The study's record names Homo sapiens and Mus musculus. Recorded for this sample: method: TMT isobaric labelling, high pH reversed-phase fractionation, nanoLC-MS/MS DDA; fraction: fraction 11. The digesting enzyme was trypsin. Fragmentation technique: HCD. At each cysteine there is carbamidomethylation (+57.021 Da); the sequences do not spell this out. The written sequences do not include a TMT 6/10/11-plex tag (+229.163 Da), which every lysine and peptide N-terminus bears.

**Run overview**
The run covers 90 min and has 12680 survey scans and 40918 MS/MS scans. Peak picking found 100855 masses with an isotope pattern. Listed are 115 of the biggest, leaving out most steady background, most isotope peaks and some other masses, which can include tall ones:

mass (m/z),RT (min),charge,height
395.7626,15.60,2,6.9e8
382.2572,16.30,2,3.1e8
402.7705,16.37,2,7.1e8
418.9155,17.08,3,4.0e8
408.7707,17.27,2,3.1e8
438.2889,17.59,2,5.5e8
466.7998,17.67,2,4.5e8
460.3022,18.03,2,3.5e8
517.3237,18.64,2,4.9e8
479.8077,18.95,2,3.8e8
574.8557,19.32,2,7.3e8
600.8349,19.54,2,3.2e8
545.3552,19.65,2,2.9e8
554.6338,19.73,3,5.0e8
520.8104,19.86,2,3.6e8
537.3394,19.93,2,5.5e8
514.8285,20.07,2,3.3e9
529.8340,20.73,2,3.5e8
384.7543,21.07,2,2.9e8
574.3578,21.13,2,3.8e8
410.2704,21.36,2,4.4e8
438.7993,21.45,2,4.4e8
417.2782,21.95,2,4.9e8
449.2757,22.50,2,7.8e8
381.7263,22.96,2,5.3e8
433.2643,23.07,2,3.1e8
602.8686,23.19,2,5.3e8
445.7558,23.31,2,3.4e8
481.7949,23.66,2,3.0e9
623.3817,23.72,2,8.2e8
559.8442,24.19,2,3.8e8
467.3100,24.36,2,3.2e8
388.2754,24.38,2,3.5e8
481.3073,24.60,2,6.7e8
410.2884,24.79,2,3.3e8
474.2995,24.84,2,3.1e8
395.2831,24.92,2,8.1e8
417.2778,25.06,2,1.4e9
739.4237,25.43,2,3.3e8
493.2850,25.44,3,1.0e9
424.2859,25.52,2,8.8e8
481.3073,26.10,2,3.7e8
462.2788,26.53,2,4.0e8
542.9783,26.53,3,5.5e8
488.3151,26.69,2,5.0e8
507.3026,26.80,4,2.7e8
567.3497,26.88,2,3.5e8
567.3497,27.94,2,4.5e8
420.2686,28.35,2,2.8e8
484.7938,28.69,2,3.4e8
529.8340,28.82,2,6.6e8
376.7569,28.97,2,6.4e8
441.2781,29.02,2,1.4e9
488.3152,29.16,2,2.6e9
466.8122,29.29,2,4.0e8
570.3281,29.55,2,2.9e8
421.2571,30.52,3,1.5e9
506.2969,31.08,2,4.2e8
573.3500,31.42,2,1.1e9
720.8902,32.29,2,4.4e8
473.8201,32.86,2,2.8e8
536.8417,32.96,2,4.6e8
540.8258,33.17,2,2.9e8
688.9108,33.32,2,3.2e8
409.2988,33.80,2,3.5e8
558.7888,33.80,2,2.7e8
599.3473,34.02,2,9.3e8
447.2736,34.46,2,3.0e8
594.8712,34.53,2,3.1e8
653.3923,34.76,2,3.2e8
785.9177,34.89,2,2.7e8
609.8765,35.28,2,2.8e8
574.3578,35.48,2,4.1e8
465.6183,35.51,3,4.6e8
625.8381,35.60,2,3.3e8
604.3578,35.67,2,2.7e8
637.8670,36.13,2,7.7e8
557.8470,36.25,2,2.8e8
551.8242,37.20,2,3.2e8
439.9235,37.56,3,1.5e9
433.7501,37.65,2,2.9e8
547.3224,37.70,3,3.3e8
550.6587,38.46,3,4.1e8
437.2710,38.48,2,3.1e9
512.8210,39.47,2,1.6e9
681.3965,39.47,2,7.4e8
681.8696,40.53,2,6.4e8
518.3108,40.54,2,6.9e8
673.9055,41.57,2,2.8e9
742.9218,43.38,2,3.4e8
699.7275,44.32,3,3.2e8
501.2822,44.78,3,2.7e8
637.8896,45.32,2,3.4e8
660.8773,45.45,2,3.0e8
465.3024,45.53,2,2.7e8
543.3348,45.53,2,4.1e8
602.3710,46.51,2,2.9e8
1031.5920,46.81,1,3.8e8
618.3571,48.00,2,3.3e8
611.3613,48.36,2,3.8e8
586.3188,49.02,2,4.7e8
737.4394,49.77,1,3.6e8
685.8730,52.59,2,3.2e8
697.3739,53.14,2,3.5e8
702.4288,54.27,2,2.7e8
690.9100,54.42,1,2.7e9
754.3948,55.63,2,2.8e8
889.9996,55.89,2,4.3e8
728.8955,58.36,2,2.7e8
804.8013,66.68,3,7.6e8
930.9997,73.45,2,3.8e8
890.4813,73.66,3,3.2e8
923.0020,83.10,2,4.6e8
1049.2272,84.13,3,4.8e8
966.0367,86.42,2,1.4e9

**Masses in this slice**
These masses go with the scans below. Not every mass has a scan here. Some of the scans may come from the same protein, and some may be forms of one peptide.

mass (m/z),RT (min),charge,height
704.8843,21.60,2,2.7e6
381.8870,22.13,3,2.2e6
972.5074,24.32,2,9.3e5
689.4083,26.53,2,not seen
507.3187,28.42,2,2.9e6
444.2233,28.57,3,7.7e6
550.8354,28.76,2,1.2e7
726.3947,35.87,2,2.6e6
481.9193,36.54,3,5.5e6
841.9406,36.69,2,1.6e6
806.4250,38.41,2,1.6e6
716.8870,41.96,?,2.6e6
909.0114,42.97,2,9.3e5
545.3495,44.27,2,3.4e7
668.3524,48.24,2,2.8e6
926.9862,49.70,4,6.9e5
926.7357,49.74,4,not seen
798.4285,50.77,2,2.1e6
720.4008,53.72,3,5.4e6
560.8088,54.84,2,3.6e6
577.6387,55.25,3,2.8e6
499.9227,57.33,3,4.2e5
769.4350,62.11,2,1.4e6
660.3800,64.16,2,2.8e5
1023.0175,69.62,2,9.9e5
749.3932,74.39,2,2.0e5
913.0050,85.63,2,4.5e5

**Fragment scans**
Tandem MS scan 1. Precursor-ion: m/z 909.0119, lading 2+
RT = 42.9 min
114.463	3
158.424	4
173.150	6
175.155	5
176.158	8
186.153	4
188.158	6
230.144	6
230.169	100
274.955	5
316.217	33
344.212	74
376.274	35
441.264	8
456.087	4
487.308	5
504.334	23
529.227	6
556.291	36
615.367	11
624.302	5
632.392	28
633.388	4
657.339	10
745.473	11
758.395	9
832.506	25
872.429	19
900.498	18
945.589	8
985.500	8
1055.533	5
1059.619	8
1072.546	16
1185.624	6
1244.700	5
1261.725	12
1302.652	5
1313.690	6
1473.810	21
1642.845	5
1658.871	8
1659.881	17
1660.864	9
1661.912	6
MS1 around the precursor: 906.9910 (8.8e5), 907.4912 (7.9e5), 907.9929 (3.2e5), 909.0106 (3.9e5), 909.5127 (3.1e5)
Interpreted peaks: 376.274 y1+ +K | 504.334 y2+ +Q | 632.392 y3+ +Q | 745.473 y4+ +I | 832.506 y5+ +S | 945.589 y6+ +L | 1059.619 y7+ +N | 1261.725 y9+ +TT | 1473.810 y11+ +PD | 344.212 b1+ +N | 441.264 b2+ +P | 556.291 b3+ +D | 657.339 b4+ +T | 758.395 b5+ +T | 872.429 b6+ +N | 985.500 b7+ +L | 1072.546 b8+ +S | 1185.624 b9+ +I | 1313.690 b10+ +Q | 487.308 y2-NH3+ | 615.367 y3-NH3+ | 1244.700 y9-NH3+ | 316.217 a1+ | 900.498 precursor-NH3++ | 529.227 internal-PDTTN | 230.169 whole tag
Leading candidate: NPDTTNLSIQQK (firm)
Source protein: a variant or close relative of Sentrin-specific protease 6 (Senp6, Q6P7W0)

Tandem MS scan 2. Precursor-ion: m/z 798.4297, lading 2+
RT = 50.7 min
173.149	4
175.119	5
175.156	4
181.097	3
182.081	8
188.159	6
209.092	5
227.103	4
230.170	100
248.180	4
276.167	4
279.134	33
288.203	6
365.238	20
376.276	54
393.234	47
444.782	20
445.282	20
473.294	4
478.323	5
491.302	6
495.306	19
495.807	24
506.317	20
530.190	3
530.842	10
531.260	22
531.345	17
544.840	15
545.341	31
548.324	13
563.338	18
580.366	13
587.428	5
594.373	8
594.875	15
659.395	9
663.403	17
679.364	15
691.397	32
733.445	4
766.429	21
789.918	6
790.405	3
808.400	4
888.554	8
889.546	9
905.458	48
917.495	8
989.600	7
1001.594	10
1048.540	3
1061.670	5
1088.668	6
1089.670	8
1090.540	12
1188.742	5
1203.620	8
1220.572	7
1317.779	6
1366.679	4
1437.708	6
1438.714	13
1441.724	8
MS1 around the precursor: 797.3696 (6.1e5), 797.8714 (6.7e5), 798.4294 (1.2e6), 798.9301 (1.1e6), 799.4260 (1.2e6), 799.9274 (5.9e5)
Interpreted peaks: 376.276 y1+ +K | 491.302 y2+ +D | 548.324 y3+ +G | 679.364 y4+ +M | 808.400 y5+ +E | 905.458 y6+ +P | 1090.540 y8+ +GQ | 1203.620 y9+ +L | 393.234 b1+ +Y | 506.317 b2+ +L | 563.338 b3+ +G | 691.397 b4+ +Q | 917.495 b6+ +PE | 1048.540 b7+ +M | 1220.572 b9+ +GD | 473.294 y2-H2O+ | 365.238 a1+ | 478.323 a2+ | 663.403 a4+ | 789.918 precursor-NH3++ | 530.190 internal-PEMGD | 230.170 whole tag
Leading candidate: YLGQPEMGDK (firm)
Source protein: Mediator of RNA polymerase II transcription subunit 18 (Med18, Q9CZ82)

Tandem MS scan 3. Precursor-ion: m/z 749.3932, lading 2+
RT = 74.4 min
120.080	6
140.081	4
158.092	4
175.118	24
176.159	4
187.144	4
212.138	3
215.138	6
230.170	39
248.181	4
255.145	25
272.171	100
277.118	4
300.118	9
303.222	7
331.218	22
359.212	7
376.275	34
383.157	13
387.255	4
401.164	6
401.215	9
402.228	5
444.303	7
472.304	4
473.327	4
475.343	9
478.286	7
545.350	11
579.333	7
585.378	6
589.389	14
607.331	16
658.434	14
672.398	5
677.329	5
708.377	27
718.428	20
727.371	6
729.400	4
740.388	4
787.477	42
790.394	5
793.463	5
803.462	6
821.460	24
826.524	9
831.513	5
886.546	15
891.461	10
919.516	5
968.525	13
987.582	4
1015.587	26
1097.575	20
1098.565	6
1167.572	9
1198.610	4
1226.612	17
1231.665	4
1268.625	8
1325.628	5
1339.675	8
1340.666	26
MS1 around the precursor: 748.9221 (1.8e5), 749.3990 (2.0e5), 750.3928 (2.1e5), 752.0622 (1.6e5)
Interpreted peaks: 175.118 y1+ +R | 272.171 y2+ +P | 401.215 y3+ +E | 677.329 y5+ +FE | 891.461 y7+ +TI | 1167.572 y9+ +FE | 331.218 b1+ +T | 478.286 b2+ +F | 607.331 b3+ +E | 708.377 b4+ +T | 821.460 b5+ +I | 968.525 b6+ +F | 1097.575 b7+ +E | 1226.612 b8+ +E | 158.092 y1-NH3+ | 255.145 y2-NH3+ | 803.462 b5-H2O+ | 303.222 a1+ | 579.333 a3+ | 793.463 a5+ | 740.388 precursor-H2O++ | 187.144 internal-TI-CO | 215.138 internal-TI | 277.118 internal-FE | 120.080 imm F | 230.170 whole tag
Leading candidate: TFETIFEEPR (firm)
Source protein: Proline-rich protein 14 (Prr14, Q7TPN9)

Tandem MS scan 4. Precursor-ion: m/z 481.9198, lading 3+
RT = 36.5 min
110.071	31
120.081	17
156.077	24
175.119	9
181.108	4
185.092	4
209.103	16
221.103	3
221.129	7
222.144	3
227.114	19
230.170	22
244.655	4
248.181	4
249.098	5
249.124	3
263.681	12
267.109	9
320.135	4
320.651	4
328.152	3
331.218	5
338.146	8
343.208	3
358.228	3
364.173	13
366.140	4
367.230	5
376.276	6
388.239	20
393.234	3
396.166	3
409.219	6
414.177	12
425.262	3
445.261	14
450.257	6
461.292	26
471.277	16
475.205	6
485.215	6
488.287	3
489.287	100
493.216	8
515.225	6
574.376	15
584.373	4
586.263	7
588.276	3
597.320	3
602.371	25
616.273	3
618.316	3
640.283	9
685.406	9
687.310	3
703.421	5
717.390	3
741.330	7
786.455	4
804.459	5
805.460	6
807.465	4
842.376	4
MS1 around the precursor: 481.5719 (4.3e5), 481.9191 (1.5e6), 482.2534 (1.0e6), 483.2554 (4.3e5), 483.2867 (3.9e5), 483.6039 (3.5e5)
Interpreted peaks: 156.077 y1+ +H | 227.114 y2+ +A | 364.173 y3+ +H | 493.216 y4+ +E | 640.283 y5+ +F | 741.330 y6+ +T | 842.376 y7+ +T | 331.218 b1+ +T | 388.239 b2+ +G | 489.287 b3+ +T | 602.371 b4+ +I | 703.421 b5+ +T | 804.459 b6+ +T | 209.103 y2-H2O+ | 475.205 y4-H2O+ | 471.277 b3-H2O+ | 685.406 b5-H2O+ | 786.455 b6-H2O+ | 461.292 a3+ | 574.376 a4+ | 221.129 internal-TF-CO | 249.098 internal-EH-H2O | 249.124 internal-TF | 267.109 internal-EH | 320.135 internal-EHA-H2O | 338.146 internal-EHA | 396.166 internal-FEH-H2O | 414.177 internal-FEH | 485.215 internal-FEHA | 515.225 internal-TFEH | 110.071 imm H | 120.081 imm F | 230.170 whole tag
Leading candidate: TGTITTFEHAH (firm)
Source protein: Elongation factor 2 (Eef2, P58252)

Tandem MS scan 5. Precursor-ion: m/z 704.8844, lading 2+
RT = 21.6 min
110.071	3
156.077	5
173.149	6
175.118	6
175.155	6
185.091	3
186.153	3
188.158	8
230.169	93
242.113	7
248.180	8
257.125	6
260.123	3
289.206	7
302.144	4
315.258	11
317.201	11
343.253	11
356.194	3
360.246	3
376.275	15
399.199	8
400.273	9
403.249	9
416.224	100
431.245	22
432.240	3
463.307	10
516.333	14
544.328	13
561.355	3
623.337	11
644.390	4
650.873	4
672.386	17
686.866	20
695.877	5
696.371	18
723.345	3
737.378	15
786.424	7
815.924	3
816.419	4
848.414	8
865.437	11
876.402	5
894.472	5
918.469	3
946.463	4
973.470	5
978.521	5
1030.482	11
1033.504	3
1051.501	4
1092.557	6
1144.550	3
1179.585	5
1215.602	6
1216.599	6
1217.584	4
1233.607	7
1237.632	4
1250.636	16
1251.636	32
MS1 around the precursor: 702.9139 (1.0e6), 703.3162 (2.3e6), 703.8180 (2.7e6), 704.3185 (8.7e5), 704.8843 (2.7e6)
Interpreted peaks: 376.275 y1+ +K | 463.307 y2+ +S | 623.337 y3+ +C | 737.378 y4+ +N | 865.437 y5+ +Q | 978.521 y6+ +L | 1092.557 y7+ +N | 317.201 b1+ +S | 431.245 b2+ +N | 544.328 b3+ +L | 672.386 b4+ +Q | 786.424 b5+ +N | 946.463 b6+ +C | 848.414 y5-NH3+ | 289.206 a1+ | 403.249 a2+ | 516.333 a3+ | 644.390 a4+ | 918.469 a6+ | 695.877 precursor-H2O++ | 696.371 precursor-NH3++ | 356.194 internal-NLQ | 230.169 whole tag
Leading candidate: SNLQNCSK (firm)
Source protein: DNA polymerase delta subunit 3 (Pold3, Q9EQ28)

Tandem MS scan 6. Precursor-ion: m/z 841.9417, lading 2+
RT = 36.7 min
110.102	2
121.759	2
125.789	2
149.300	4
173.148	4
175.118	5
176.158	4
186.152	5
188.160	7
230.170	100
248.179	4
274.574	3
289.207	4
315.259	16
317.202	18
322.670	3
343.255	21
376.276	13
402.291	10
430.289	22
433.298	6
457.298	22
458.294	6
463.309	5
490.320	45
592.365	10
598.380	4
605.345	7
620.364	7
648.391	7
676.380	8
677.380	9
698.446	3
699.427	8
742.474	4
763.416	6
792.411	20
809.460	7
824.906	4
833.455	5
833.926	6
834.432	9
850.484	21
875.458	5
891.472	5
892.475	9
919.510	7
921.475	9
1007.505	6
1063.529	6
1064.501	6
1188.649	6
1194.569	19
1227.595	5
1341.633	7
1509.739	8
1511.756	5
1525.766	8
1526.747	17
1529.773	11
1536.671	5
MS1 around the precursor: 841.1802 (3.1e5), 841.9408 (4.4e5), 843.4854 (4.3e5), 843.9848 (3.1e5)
Interpreted peaks: 376.276 y1+ +K | 433.298 y2+ +G | 490.320 y3+ +G | 605.345 y4+ +D | 676.380 y5+ +A | 763.416 y6+ +S | 891.472 y7+ +Q | 1063.529 y9+ +GD | 343.255 b1+ +L | 457.298 b2+ +N | 620.364 b3+ +Y | 677.380 b4+ +G | 792.411 b5+ +D | 1007.505 b7+ +QS | 315.259 a1+ | 592.365 a3+ | 230.170 whole tag
Leading candidate: LNYGDQSADGGK (firm)
Source protein: Sentrin-specific protease 6 (Senp6, Q6P7W0)

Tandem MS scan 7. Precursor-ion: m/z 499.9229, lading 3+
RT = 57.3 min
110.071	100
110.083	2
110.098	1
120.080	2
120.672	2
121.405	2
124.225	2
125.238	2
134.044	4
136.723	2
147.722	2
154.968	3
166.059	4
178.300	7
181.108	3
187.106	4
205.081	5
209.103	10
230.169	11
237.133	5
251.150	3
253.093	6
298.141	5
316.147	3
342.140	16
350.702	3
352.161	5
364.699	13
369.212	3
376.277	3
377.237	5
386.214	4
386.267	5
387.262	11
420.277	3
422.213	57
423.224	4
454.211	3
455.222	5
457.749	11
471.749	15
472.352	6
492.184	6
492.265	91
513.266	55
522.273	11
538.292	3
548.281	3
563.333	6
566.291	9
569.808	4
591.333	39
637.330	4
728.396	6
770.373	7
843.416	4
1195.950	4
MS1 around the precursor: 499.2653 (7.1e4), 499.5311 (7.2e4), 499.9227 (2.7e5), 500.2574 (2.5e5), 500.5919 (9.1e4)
Interpreted peaks: 134.044 y1+ +D | 205.081 y2+ +A | 342.140 y3+ +H | 455.222 y4+ +L | 770.373 y7+ +DVT | 454.211 y8++ +H | 377.237 b1+ +F | 492.265 b2+ +D | 591.333 b3+ +V | 728.396 b4+ +H | 364.699 b4++ | 843.416 b5+ +D | 422.213 b5++ | 471.749 b6++ +V | 522.273 b7++ +T | 637.330 y6-H2O+ | 513.266 b7-H2O++ | 569.808 b8-H2O++ | 563.333 a3+ | 181.108 internal-HA-CO | 209.103 internal-HA | 237.133 internal-VH | 251.150 internal-LH | 253.093 internal-HD | 298.141 internal-DVT-H2O | 316.147 internal-DVT | 352.161 internal-DVH | 110.071 imm H | 120.080 imm F | 230.169 whole tag
Leading candidate: FDVHDVTLHAD (firm)
Source protein: Elongation factor 2 (Eef2, P58252)

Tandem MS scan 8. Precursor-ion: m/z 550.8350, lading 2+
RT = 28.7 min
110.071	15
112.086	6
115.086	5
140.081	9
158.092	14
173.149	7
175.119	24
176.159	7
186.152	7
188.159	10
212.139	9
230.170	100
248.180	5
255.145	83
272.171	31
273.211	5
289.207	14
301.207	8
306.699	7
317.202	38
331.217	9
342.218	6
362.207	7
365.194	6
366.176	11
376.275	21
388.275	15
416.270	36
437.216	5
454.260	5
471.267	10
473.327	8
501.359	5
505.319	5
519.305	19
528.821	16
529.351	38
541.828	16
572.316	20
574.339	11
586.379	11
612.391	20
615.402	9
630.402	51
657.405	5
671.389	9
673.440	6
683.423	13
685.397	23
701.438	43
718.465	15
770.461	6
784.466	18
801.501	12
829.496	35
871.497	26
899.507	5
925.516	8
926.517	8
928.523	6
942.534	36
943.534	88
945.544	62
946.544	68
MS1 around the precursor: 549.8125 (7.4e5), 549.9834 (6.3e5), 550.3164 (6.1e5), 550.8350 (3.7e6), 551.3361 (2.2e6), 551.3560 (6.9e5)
Interpreted peaks: 175.119 y1+ +R | 272.171 y2+ +P | 471.267 y4+ +AQ | 572.316 y5+ +T | 685.397 y6+ +L | 784.466 y7+ +V | 317.202 b1+ +S | 416.270 b2+ +V | 529.351 b3+ +L | 630.402 b4+ +T | 701.438 b5+ +A | 829.496 b6+ +Q | 158.092 y1-NH3+ | 255.145 y2-NH3+ | 612.391 b4-H2O+ | 683.423 b5-H2O+ | 289.207 a1+ | 388.275 a2+ | 501.359 a3+ | 673.440 a5+ | 801.501 a6+ | 541.828 precursor-H2O++ | 112.086 imm R-NH3 | 230.170 whole tag
Leading candidate: SVLTAQPR (firm)
Source protein: Elongation factor 2 (Eef2, P58252)

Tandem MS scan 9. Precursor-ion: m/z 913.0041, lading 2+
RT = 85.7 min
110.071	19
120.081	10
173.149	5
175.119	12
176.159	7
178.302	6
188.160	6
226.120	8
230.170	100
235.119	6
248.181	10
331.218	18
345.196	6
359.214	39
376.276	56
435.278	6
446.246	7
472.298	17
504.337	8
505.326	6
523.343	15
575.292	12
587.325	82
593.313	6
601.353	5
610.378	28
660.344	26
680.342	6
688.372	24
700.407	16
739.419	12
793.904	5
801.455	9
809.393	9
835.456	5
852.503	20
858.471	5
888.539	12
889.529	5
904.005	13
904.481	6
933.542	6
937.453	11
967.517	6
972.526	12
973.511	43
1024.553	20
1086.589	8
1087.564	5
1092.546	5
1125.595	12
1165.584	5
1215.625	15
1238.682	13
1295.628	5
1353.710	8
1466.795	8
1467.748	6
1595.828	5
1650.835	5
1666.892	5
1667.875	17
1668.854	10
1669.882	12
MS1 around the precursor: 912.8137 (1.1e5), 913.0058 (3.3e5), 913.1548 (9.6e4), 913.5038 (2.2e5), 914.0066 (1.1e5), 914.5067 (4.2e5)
Interpreted peaks: 376.276 y1+ +K | 523.343 y2+ +F | 610.378 y3+ +S | 739.419 y4+ +E | 852.503 y5+ +L | 1024.553 y7+ +GD | 1125.595 y8+ +T | 1238.682 y9+ +L | 1353.710 y10+ +D | 1466.795 y11+ +L | 359.214 b1+ +E | 472.298 b2+ +L | 587.325 b3+ +D | 700.407 b4+ +L | 801.455 b5+ +T | 858.471 b6+ +G | 973.511 b7+ +D | 1086.589 b8+ +L | 1215.625 b9+ +E | 331.218 a1+ | 904.005 precursor-H2O++ | 904.481 precursor-NH3++ | 120.081 imm F | 230.170 whole tag
Leading candidate: ELDLTGDLESFK (firm)
Source protein: Rho GDP-dissociation inhibitor 1 (Arhgdia, Q99PT1)

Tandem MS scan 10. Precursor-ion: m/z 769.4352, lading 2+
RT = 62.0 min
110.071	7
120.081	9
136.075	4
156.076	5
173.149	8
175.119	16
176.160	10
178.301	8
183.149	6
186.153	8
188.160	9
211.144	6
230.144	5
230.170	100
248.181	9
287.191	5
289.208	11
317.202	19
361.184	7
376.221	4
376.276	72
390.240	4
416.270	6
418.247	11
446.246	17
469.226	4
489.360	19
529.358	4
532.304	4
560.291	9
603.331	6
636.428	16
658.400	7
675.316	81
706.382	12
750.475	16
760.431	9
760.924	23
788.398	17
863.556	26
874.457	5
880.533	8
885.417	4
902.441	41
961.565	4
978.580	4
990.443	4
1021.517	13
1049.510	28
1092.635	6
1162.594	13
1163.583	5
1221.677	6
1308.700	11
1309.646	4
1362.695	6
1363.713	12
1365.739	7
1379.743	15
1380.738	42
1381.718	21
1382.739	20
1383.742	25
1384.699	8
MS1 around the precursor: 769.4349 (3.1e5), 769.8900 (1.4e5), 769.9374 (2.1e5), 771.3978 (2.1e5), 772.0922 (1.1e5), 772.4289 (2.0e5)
Interpreted peaks: 376.276 y1+ +K | 489.360 y2+ +I | 636.428 y3+ +F | 750.475 y4+ +N | 863.556 y5+ +L | 978.580 y6+ +D | 1092.635 y7+ +N | 1221.677 y8+ +E | 317.202 b1+ +S | 446.246 b2+ +E | 560.291 b3+ +N | 675.316 b4+ +D | 788.398 b5+ +L | 902.441 b6+ +N | 1049.510 b7+ +F | 1162.594 b8+ +I | 961.565 y6-NH3+ | 885.417 b6-NH3+ | 289.208 a1+ | 418.247 a2+ | 1021.517 a7+ | 760.431 precursor-H2O++ | 760.924 precursor-NH3++ | 120.081 imm F | 230.170 whole tag
Leading candidate: SENDLNFIK (firm)
Source protein: Elongation factor 2 (Eef2, P58252)

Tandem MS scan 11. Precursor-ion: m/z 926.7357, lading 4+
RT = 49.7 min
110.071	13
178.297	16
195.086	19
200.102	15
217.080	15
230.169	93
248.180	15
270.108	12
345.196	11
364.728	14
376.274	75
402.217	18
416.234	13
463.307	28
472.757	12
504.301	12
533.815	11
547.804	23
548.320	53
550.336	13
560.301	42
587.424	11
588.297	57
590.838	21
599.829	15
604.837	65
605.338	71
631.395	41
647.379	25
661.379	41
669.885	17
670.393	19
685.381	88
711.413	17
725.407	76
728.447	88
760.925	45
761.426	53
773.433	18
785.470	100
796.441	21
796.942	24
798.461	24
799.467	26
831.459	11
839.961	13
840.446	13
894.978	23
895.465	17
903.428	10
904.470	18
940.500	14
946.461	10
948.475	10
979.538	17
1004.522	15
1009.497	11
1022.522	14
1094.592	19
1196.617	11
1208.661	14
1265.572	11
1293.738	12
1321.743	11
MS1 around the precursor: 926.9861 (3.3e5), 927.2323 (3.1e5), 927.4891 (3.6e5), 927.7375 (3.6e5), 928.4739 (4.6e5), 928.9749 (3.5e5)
Interpreted peaks: 376.274 y1+ +K | 463.307 y2+ +S | 631.395 y4+ +PA | 728.447 y5+ +P | 364.728 y5++ | 785.470 y6+ +G | 979.538 y8+ +GH | 1094.592 y9+ +N[+0.9840] | 948.475 y17++ | 587.424 b1+ +K | 504.301 b4++ +YEQ | 1208.661 b6+ +SN | 604.837 b6++ | 1321.743 b7+ +L | 661.379 b7++ | 725.407 b8++ +Q | 760.925 b9++ +A | 796.441 b10++ +A | 839.961 b11++ +S | 904.470 b12++ +E | 711.413 y5-NH3+ | 831.459 b11-NH3++ | 895.465 b12-H2O++ | 195.086 internal-GH | 200.102 internal-QA | 217.080 internal-SE | 110.071 imm H | 230.169 whole tag | 605.338 b6++ M+1 | 761.426 b9++ M+1 | 796.942 b10++ M+1
Leading candidate: KYEQSNLQAASEAQASELTTN[+0.9840]GHGPPASK selected as M+1 (fair); alternatively KYEQSNLQAASEAQ[+0.9840]ASELTTNGHGPPASK selected as M+1 (speculative)
Source protein: DNA polymerase delta subunit 3 (Pold3, Q9EQ28)

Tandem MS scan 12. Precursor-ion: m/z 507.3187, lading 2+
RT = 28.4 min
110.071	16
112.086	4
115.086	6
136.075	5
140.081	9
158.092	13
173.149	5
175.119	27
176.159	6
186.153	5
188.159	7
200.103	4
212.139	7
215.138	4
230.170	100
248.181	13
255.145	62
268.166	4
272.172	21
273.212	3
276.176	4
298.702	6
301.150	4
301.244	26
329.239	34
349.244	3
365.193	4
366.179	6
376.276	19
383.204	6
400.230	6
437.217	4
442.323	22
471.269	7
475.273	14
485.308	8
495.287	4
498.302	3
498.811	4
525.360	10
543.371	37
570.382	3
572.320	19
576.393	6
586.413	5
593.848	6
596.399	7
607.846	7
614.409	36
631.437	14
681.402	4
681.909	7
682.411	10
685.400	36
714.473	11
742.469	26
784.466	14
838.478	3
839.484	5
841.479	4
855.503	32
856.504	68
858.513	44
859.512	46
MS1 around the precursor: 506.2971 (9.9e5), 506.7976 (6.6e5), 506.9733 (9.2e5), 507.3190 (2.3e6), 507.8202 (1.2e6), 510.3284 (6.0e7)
Against scan 8, the neutral mass is about 87.03 Da lighter. Recurring here: that scan's y1+, y2+, y4+, y5+ and y6+. Moved by the same mass: that scan's b2+ to 329.239 (b1+ here), b3+ to 442.323 (b2+ here), b4+ to 543.371 (b3+ here), b5+ to 614.409 (b4+ here), b6+ to 742.469 (b5+ here).
Interpreted peaks: 175.119 y1+ +R | 272.172 y2+ +P | 400.230 y3+ +Q | 471.269 y4+ +A | 572.320 y5+ +T | 685.400 y6+ +L | 329.239 b1+ +V | 442.323 b2+ +L | 543.371 b3+ +T | 614.409 b4+ +A | 742.469 b5+ +Q | 158.092 y1-NH3+ | 255.145 y2-NH3+ | 383.204 y3-NH3+ | 525.360 b3-H2O+ | 596.399 b4-H2O+ | 301.244 a1+ | 586.413 a4+ | 714.473 a5+ | 498.811 precursor-NH3++ | 200.103 internal-AQ | 215.138 internal-LT | 301.150 internal-TAQ | 112.086 imm R-NH3 | 230.170 whole tag
Leading candidate: VLTAQPR (firm)
Source protein: Elongation factor 2 (Eef2, P58252)

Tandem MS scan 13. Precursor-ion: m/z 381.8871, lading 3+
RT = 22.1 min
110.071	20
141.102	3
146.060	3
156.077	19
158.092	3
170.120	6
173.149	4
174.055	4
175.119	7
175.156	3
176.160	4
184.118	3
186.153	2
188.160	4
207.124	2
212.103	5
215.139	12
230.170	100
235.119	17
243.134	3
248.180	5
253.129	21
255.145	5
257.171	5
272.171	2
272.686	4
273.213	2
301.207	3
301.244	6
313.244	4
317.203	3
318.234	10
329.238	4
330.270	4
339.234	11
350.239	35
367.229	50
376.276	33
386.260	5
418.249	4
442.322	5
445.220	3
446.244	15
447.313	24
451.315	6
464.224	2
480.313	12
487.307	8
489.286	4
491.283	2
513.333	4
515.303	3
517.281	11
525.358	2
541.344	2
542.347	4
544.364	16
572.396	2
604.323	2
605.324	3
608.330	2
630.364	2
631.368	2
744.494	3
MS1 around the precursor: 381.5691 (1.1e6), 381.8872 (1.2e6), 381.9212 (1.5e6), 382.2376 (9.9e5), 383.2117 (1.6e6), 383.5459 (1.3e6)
Interpreted peaks: 156.077 y1+ +H | 253.129 y2+ +P | 464.224 y4+ +PN | 367.229 b1+ +H | 184.118 b1++ | 480.313 b2+ +I | 235.119 y2-H2O+ | 339.234 a1+ | 110.071 imm H | 230.170 whole tag
Leading candidate: HIISPNPH (good)
Source protein: Proteasome adapter and scaffold protein ECM29 (Ecpas, Q6PDI5)

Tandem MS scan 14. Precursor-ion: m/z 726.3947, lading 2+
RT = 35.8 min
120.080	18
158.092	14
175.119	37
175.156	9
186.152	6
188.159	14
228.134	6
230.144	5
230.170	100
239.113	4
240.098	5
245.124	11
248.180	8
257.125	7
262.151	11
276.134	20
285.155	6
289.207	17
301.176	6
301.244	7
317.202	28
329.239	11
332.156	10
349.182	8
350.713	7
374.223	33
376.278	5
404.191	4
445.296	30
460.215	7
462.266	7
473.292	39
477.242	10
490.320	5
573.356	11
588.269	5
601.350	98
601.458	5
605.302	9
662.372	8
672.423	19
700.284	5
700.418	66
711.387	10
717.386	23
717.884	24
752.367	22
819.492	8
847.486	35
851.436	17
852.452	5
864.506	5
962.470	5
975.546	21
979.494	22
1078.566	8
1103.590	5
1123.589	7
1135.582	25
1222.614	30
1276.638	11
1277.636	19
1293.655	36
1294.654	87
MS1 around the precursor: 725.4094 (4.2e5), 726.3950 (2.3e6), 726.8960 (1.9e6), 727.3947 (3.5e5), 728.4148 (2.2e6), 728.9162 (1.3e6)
Interpreted peaks: 175.119 y1+ +R | 262.151 y2+ +S | 349.182 y3+ +S | 477.242 y4+ +Q | 605.302 y5+ +Q | 752.367 y6+ +F | 851.436 y7+ +V | 979.494 y8+ +Q | 1078.566 y9+ +V | 1135.582 y10+ +G | 317.202 b1+ +S | 374.223 b2+ +G | 473.292 b3+ +V | 601.350 b4+ +Q | 700.418 b5+ +V | 847.486 b6+ +F | 975.546 b7+ +Q | 158.092 y1-NH3+ | 245.124 y2-NH3+ | 332.156 y3-NH3+ | 460.215 y4-NH3+ | 588.269 y5-NH3+ | 962.470 y8-NH3+ | 289.207 a1+ | 445.296 a3+ | 573.356 a4+ | 672.423 a5+ | 819.492 a6+ | 717.386 precursor-H2O++ | 717.884 precursor-NH3++ | 228.134 internal-VQ | 257.125 internal-QQ | 276.134 internal-FQ | 285.155 internal-GVQ | 404.191 internal-FQQ | 120.080 imm F | 230.170 whole tag
Leading candidate: SGVQVFQQSSR (firm)
Source protein: 5'-3' exoribonuclease 1 (Xrn1, P97789)

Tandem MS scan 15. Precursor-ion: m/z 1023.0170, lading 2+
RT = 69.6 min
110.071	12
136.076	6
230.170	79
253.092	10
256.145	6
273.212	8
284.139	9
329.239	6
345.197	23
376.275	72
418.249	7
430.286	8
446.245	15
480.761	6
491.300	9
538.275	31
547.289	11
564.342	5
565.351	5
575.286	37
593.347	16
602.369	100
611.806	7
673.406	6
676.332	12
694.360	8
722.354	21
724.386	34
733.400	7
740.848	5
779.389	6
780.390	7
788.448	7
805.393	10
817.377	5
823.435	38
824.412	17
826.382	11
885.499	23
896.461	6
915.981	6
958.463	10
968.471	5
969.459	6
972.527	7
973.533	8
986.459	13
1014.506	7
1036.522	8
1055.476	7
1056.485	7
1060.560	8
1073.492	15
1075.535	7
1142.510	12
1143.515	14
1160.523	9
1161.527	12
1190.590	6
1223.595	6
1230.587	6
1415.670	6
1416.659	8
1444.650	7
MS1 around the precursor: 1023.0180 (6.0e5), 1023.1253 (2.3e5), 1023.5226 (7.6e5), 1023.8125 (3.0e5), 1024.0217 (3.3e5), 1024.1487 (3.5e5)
Interpreted peaks: 376.275 y1+ +K | 602.369 y3+ +PE | 788.448 y4+ +W | 885.499 y5+ +P | 972.527 y6+ +S | 345.197 b1+ +D | 446.245 b2+ +T | 575.286 b3+ +E | 722.354 b4+ +F | 986.459 b6+ +TY | 1073.492 b7+ +S | 1160.523 b8+ +S | 805.393 b5-H2O+ | 1055.476 b7-H2O+ | 1142.510 b8-H2O+ | 418.249 a2+ | 547.289 a3+ | 694.360 a4+ | 958.463 a6+ | 1014.506 precursor-NH3++ | 256.145 internal-PW-CO | 284.139 internal-PW | 136.076 imm Y | 230.170 whole tag | 973.533 y6+ M+1 | 1056.485 b7-H2O+ M+1 | 1143.515 b8-H2O+ M+1 | 1161.527 b8+ M+1
Leading candidate: DTEFTYSSPWPEK (firm)
Source protein: 5'-3' exoribonuclease 1 (Xrn1, P97789)

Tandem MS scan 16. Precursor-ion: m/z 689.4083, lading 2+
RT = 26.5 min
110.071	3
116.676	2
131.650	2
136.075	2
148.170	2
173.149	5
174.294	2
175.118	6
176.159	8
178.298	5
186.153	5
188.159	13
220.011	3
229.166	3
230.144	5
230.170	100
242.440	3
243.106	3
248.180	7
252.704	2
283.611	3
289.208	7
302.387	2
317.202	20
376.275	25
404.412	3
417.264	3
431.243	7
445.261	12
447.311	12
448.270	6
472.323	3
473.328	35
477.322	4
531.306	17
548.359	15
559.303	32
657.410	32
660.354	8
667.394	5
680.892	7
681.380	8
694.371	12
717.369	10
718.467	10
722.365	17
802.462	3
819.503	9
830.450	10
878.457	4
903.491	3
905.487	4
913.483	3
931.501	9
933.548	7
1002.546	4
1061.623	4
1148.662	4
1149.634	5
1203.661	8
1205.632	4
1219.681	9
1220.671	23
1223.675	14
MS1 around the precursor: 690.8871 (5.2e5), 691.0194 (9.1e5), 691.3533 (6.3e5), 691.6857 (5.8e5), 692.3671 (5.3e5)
Interpreted peaks: 376.275 y1+ +K | 447.311 y2+ +A | 548.359 y3+ +T | 718.467 y5+ +GL | 819.503 y6+ +T | 933.548 y7+ +N | 1061.623 y8+ +Q | 531.306 y8++ | 317.202 b1+ +S | 445.261 b2+ +Q | 559.303 b3+ +N | 660.354 b4+ +T | 717.369 b5+ +G | 830.450 b6+ +L | 931.501 b7+ +T | 1002.546 b8+ +A | 913.483 b7-H2O+ | 289.208 a1+ | 417.264 a2+ | 802.462 a6+ | 680.892 precursor-NH3++ | 230.170 whole tag
Leading candidate: SQNTGLTAK (firm)
Source protein: Sentrin-specific protease 6 (Senp6, Q6P7W0)

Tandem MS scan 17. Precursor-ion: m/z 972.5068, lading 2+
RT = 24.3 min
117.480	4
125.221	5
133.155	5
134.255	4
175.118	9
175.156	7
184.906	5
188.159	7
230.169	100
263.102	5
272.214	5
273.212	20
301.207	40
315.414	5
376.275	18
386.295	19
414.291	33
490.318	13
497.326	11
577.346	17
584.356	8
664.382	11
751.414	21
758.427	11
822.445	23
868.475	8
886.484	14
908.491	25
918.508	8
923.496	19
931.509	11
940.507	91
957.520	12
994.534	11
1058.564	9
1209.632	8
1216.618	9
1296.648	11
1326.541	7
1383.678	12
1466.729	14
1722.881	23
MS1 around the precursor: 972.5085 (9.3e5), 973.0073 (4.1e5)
Interpreted peaks: 376.275 y1+ +K | 490.318 y2+ +N | 577.346 y3+ +S | 664.382 y4+ +S | 751.414 y5+ +S | 822.445 y6+ +A | 923.496 y7+ +T | 994.534 y8+ +A | 1209.632 y10+ +SQ | 1296.648 y11+ +S | 1383.678 y12+ +S | 301.207 b1+ +A | 414.291 b2+ +L | 1466.729 y13-CH4SO+ | 497.326 b3-CH4SO+ | 584.356 b4-CH4SO+ | 758.427 b6-CH4SO+ | 886.484 b7-CH4SO+ | 957.520 b8-CH4SO+ | 1058.564 b9-CH4SO+ | 273.212 a1+ | 386.295 a2+ | 940.507 precursor-CH4SO++ | 230.169 whole tag
Leading candidate: ALM[+15.9949]SSSQATASSSNK (firm)
Source protein: Proteasome adapter and scaffold protein ECM29 (Ecpas, Q6PDI5)

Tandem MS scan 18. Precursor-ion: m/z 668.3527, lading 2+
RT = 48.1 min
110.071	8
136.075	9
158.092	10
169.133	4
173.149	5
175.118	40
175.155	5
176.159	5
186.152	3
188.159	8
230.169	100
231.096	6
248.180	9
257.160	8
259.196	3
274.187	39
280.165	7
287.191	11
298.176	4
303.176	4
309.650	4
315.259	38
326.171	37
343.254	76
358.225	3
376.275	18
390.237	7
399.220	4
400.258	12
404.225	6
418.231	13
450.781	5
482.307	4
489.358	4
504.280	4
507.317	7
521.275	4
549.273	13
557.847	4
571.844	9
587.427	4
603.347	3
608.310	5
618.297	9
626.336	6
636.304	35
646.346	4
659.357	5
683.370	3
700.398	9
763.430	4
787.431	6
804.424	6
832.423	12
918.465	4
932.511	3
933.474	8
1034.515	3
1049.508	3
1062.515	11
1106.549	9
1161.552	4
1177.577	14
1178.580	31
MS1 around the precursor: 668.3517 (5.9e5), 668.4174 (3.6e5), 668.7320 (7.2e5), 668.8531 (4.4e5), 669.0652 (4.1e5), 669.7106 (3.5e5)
Interpreted peaks: 175.118 y1+ +R | 274.187 y2+ +V | 504.280 y4+ +TE | 603.347 y5+ +V | 700.398 y6+ +P | 787.431 y7+ +S | 918.465 y8+ +M | 1049.508 y9+ +M | 287.191 b1+ +G | 418.231 b2+ +M | 549.273 b3+ +M | 636.304 b4+ +S | 832.423 b6+ +PV | 933.474 b7+ +T | 1062.515 b8+ +E | 158.092 y1-NH3+ | 257.160 y2-NH3+ | 683.370 y6-NH3+ | 618.297 b4-H2O+ | 259.196 a1+ | 390.237 a2+ | 521.275 a3+ | 608.310 a4+ | 804.424 a6+ | 1034.515 a8+ | 280.165 internal-PVT-H2O | 298.176 internal-PVT | 230.169 whole tag
Leading candidate: GMMSPVTEVR (firm)
Source protein: Proteasome adapter and scaffold protein ECM29 (Ecpas, Q6PDI5)

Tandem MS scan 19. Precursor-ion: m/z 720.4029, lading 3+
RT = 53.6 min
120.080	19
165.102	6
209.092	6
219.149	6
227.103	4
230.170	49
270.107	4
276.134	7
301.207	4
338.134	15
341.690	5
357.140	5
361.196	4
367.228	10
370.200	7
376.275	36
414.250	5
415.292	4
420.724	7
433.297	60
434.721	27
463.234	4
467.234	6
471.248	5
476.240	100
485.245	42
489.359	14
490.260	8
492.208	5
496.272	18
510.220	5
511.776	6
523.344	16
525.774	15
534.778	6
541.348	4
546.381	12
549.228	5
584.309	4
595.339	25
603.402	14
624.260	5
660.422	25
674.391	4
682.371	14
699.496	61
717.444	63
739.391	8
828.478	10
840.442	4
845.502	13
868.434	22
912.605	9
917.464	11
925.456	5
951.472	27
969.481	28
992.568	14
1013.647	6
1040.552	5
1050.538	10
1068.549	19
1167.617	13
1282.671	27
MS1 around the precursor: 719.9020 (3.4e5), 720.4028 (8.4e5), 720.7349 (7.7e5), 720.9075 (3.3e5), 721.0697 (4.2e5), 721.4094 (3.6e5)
Interpreted peaks: 376.275 y1+ +K | 433.297 y2+ +G | 546.381 y3+ +L | 603.402 y4+ +G | 660.422 y5+ +G | 717.444 y6+ +G | 845.502 y7+ +Q | 992.568 y8+ +F | 367.228 b1+ +H | 496.272 b2+ +E | 595.339 b3+ +V | 682.371 b4+ +S | 341.690 b4++ | 739.391 b5+ +G | 370.200 b5++ | 868.434 b6+ +E | 434.721 b6++ | 969.481 b7+ +T | 485.245 b7++ | 1068.549 b8+ +V | 534.778 b8++ | 1167.617 b9+ +V | 584.309 b9++ | 828.478 y7-NH3+ | 361.196 b5-H2O++ | 951.472 b7-H2O+ | 476.240 b7-H2O++ | 1050.538 b8-H2O+ | 525.774 b8-H2O++ | 840.442 a6+ | 1040.552 a8+ | 276.134 internal-FQ | 120.080 imm F | 230.170 whole tag
Leading candidate: HEVSGETVVFQGGGLGK (firm)
Source protein: Proteasome adapter and scaffold protein ECM29 (Ecpas, Q6PDI5)

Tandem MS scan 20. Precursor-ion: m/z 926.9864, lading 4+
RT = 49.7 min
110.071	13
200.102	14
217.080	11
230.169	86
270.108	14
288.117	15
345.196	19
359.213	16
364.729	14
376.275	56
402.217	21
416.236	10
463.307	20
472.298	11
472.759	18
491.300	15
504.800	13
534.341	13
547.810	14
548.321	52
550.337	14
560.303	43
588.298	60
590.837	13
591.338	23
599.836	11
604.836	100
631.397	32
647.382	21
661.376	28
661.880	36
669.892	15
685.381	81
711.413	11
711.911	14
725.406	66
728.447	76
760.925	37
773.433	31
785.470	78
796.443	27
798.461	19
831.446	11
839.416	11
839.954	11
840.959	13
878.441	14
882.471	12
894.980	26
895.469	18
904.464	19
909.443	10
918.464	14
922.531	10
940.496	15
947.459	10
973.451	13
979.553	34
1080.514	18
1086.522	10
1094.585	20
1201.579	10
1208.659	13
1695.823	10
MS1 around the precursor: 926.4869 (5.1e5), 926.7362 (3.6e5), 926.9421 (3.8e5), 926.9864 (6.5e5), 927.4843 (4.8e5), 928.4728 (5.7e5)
Interpreted peaks: 376.275 y1+ +K | 463.307 y2+ +S | 534.341 y3+ +A | 631.397 y4+ +P | 728.447 y5+ +P | 364.729 y5++ | 785.470 y6+ +G | 922.531 y7+ +H | 979.553 y8+ +G | 1094.585 y9+ +N[+0.9840] | 547.810 b5++ | 1208.659 b6+ +N | 604.836 b6++ | 661.376 b7++ +L | 725.406 b8++ +Q | 760.925 b9++ +A | 796.443 b10++ +A | 839.954 b11++ +S | 711.413 y5-NH3+ | 904.464 y16-NH3++ | 831.446 b11-NH3++ | 895.469 b12-H2O++ | 200.102 internal-QA | 217.080 internal-SE | 270.108 internal-ASE-H2O | 288.117 internal-ASE | 110.071 imm H | 230.169 whole tag | 661.880 b7++ M+1
Leading candidate: KYEQSNLQAASEAQASELTTN[+0.9840]GHGPPASK selected as M+2 (good)
Source protein: DNA polymerase delta subunit 3 (Pold3, Q9EQ28)

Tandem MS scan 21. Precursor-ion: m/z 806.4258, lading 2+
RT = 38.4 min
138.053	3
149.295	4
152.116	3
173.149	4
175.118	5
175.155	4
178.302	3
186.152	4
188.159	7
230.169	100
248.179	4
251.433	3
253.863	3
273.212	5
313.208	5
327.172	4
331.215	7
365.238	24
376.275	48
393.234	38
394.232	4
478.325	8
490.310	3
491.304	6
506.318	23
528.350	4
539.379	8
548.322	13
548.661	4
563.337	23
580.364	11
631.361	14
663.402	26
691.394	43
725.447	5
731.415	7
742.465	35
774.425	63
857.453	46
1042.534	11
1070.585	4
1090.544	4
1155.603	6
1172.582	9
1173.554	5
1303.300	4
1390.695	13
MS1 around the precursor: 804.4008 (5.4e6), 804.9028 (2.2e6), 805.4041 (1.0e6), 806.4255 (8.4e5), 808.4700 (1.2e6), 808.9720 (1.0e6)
Relative to scan 2, this peptide measures about 15.99 Da heavier. The peaks in common include that scan's b1+, b2+, b3+, b4+, y1+, y2+ and y3+.
Interpreted peaks: 376.275 y1+ +K | 491.304 y2+ +D | 548.322 y3+ +G | 393.234 b1+ +Y | 506.318 b2+ +L | 563.337 b3+ +G | 691.394 b4+ +Q | 631.361 y4-CH4SO+ | 857.453 y6-CH4SO+ | 1042.534 y8-CH4SO+ | 1172.582 b9-CH4SO+ | 365.238 a1+ | 478.325 a2+ | 663.402 a4+ | 774.425 precursor-CH4SO++ | 230.169 whole tag
Leading candidate: YLGQPEM[+15.9949]GDK (firm)
Source protein: Mediator of RNA polymerase II transcription subunit 18 (Med18, Q9CZ82)

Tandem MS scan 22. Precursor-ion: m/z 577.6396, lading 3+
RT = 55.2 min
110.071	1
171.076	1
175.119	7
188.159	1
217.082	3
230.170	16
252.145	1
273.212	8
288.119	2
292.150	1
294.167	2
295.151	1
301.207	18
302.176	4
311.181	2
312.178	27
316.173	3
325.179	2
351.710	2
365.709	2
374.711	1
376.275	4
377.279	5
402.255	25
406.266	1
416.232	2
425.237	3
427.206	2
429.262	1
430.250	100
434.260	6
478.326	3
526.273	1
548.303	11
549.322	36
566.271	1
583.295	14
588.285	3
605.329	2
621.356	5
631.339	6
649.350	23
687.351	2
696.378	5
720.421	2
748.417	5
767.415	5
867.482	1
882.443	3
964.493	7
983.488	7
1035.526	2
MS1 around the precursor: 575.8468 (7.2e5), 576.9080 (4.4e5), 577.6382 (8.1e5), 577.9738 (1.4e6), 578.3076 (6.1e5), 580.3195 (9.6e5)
Interpreted peaks: 175.119 y1+ +R | 312.178 y2+ +H | 427.206 y3+ +D | 526.273 y4+ +V | 583.295 y5+ +G | 292.150 y5++ | 696.378 y6+ +I | 767.415 y7+ +A | 882.443 y8+ +D | 983.488 y9+ +T | 434.260 b2+ +GF | 548.303 b3+ +N | 649.350 b4+ +T | 748.417 b5+ +V | 964.493 b7+ +TD | 1035.526 b8+ +A | 294.167 y2-H2O+ | 295.151 y2-NH3+ | 566.271 y5-NH3+ | 631.339 b4-H2O+ | 406.266 a2+ | 621.356 a4+ | 720.421 a5+ | 288.119 internal-TDA | 110.071 imm H | 230.170 whole tag
Leading candidate: GFNTVTDAIGVDHR (firm)
Source protein: Dihydroorotate dehydrogenase (quinone), mitochondrial (Dhodh, O35435)

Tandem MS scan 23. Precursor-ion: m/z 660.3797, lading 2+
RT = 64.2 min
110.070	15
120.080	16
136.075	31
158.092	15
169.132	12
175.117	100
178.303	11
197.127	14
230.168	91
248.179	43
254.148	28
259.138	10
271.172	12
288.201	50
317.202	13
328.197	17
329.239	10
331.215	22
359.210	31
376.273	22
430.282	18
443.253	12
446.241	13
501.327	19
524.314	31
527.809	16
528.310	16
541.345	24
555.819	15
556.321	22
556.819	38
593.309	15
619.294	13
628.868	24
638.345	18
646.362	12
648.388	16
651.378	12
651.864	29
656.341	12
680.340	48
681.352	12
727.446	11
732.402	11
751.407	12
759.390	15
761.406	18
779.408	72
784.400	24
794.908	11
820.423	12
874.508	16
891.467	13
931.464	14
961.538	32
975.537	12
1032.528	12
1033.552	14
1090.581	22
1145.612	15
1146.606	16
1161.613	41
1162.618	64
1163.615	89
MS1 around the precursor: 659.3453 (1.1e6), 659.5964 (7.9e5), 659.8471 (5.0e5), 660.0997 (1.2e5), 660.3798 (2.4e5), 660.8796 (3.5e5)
Interpreted peaks: 175.117 y1+ +R | 288.201 y2+ +L | 541.345 y5+ +PVG | 271.172 y5++ | 727.446 y7+ +SV | 874.508 y8+ +F | 961.538 y9+ +S | 359.210 b1+ +E | 446.241 b2+ +S | 593.309 b3+ +F | 680.340 b4+ +S | 779.408 b5+ +V | 158.092 y1-NH3+ | 328.197 y3-NH3+ | 524.314 y5-NH3+ | 331.215 a1+ | 651.864 precursor-NH3++ | 254.148 internal-PVG | 120.080 imm F | 230.168 whole tag
Leading candidate: ESFSVPVGLR (firm)
Source protein: 5'-3' exoribonuclease 1 (Xrn1, P97789)

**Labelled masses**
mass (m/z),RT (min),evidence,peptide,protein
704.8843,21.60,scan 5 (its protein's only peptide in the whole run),SNLQNCSK,Pold3 (rests on one peptide)
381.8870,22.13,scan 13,HIISPNPH,Ecpas
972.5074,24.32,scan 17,ALM[+15.9949]SSSQATASSSNK,Ecpas
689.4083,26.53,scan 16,SQNTGLTAK,Senp6
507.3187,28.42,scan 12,VLTAQPR,Eef2
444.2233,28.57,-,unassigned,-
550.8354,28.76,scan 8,SVLTAQPR,Eef2
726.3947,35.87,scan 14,SGVQVFQQSSR,Xrn1
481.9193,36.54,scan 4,TGTITTFEHAH,Eef2
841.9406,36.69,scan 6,LNYGDQSADGGK,Senp6
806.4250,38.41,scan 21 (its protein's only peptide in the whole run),YLGQPEM[+15.9949]GDK,Med18 (rests on one peptide)
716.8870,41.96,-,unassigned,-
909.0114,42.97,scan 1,NPDTTNLSIQQK,a variant or close relative of Senp6
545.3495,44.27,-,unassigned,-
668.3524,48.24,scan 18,GMMSPVTEVR,Ecpas
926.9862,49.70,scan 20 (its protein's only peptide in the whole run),KYEQSNLQAASEAQASELTTN[+0.9840]GHGPPASK selected as M+2,Pold3 (rests on one peptide)
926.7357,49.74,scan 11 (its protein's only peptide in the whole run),KYEQSNLQAASEAQASELTTN[+0.9840]GHGPPASK selected as M+1 (uncertain),Pold3 (rests on one peptide)
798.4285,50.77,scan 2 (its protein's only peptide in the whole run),YLGQPEMGDK,Med18 (rests on one peptide)
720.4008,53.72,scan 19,HEVSGETVVFQGGGLGK,Ecpas
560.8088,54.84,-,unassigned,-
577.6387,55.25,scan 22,GFNTVTDAIGVDHR,Dhodh
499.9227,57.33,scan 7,FDVHDVTLHAD,Eef2
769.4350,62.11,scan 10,SENDLNFIK,Eef2
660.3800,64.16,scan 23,ESFSVPVGLR,Xrn1
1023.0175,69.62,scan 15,DTEFTYSSPWPEK,Xrn1
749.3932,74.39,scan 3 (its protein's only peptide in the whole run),TFETIFEEPR,Prr14 (rests on one peptide)
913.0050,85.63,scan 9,ELDLTGDLESFK,Arhgdia

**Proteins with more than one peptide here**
- Scans 1, 6 and 16: 3 peptides of Sentrin-specific protease 6 (Senp6, Q6P7W0) or of its close relatives.
- Scans 4, 7, 8, 10 and 12: 5 peptides of Elongation factor 2 (Eef2, P58252). These scans cover residues 82-90, 482-492, 702-712 and 732-739 of its 858 residues.
- Scans 5, 11 and 20: 2 peptides of DNA polymerase delta subunit 3 (Pold3, Q9EQ28). These scans cover residues 124-131 and 153-181 of its 462 residues.
- Scans 13, 17, 18 and 19: 4 peptides of Proteasome adapter and scaffold protein ECM29 (Ecpas, Q6PDI5). These scans cover residues 627-641, 945-952, 1035-1051 and 1257-1266 of its 1840 residues.
- Scans 14, 15 and 23: 3 peptides of 5'-3' exoribonuclease 1 (Xrn1, P97789). These scans cover residues 606-618, 674-684 and 1114-1123 of its 1719 residues.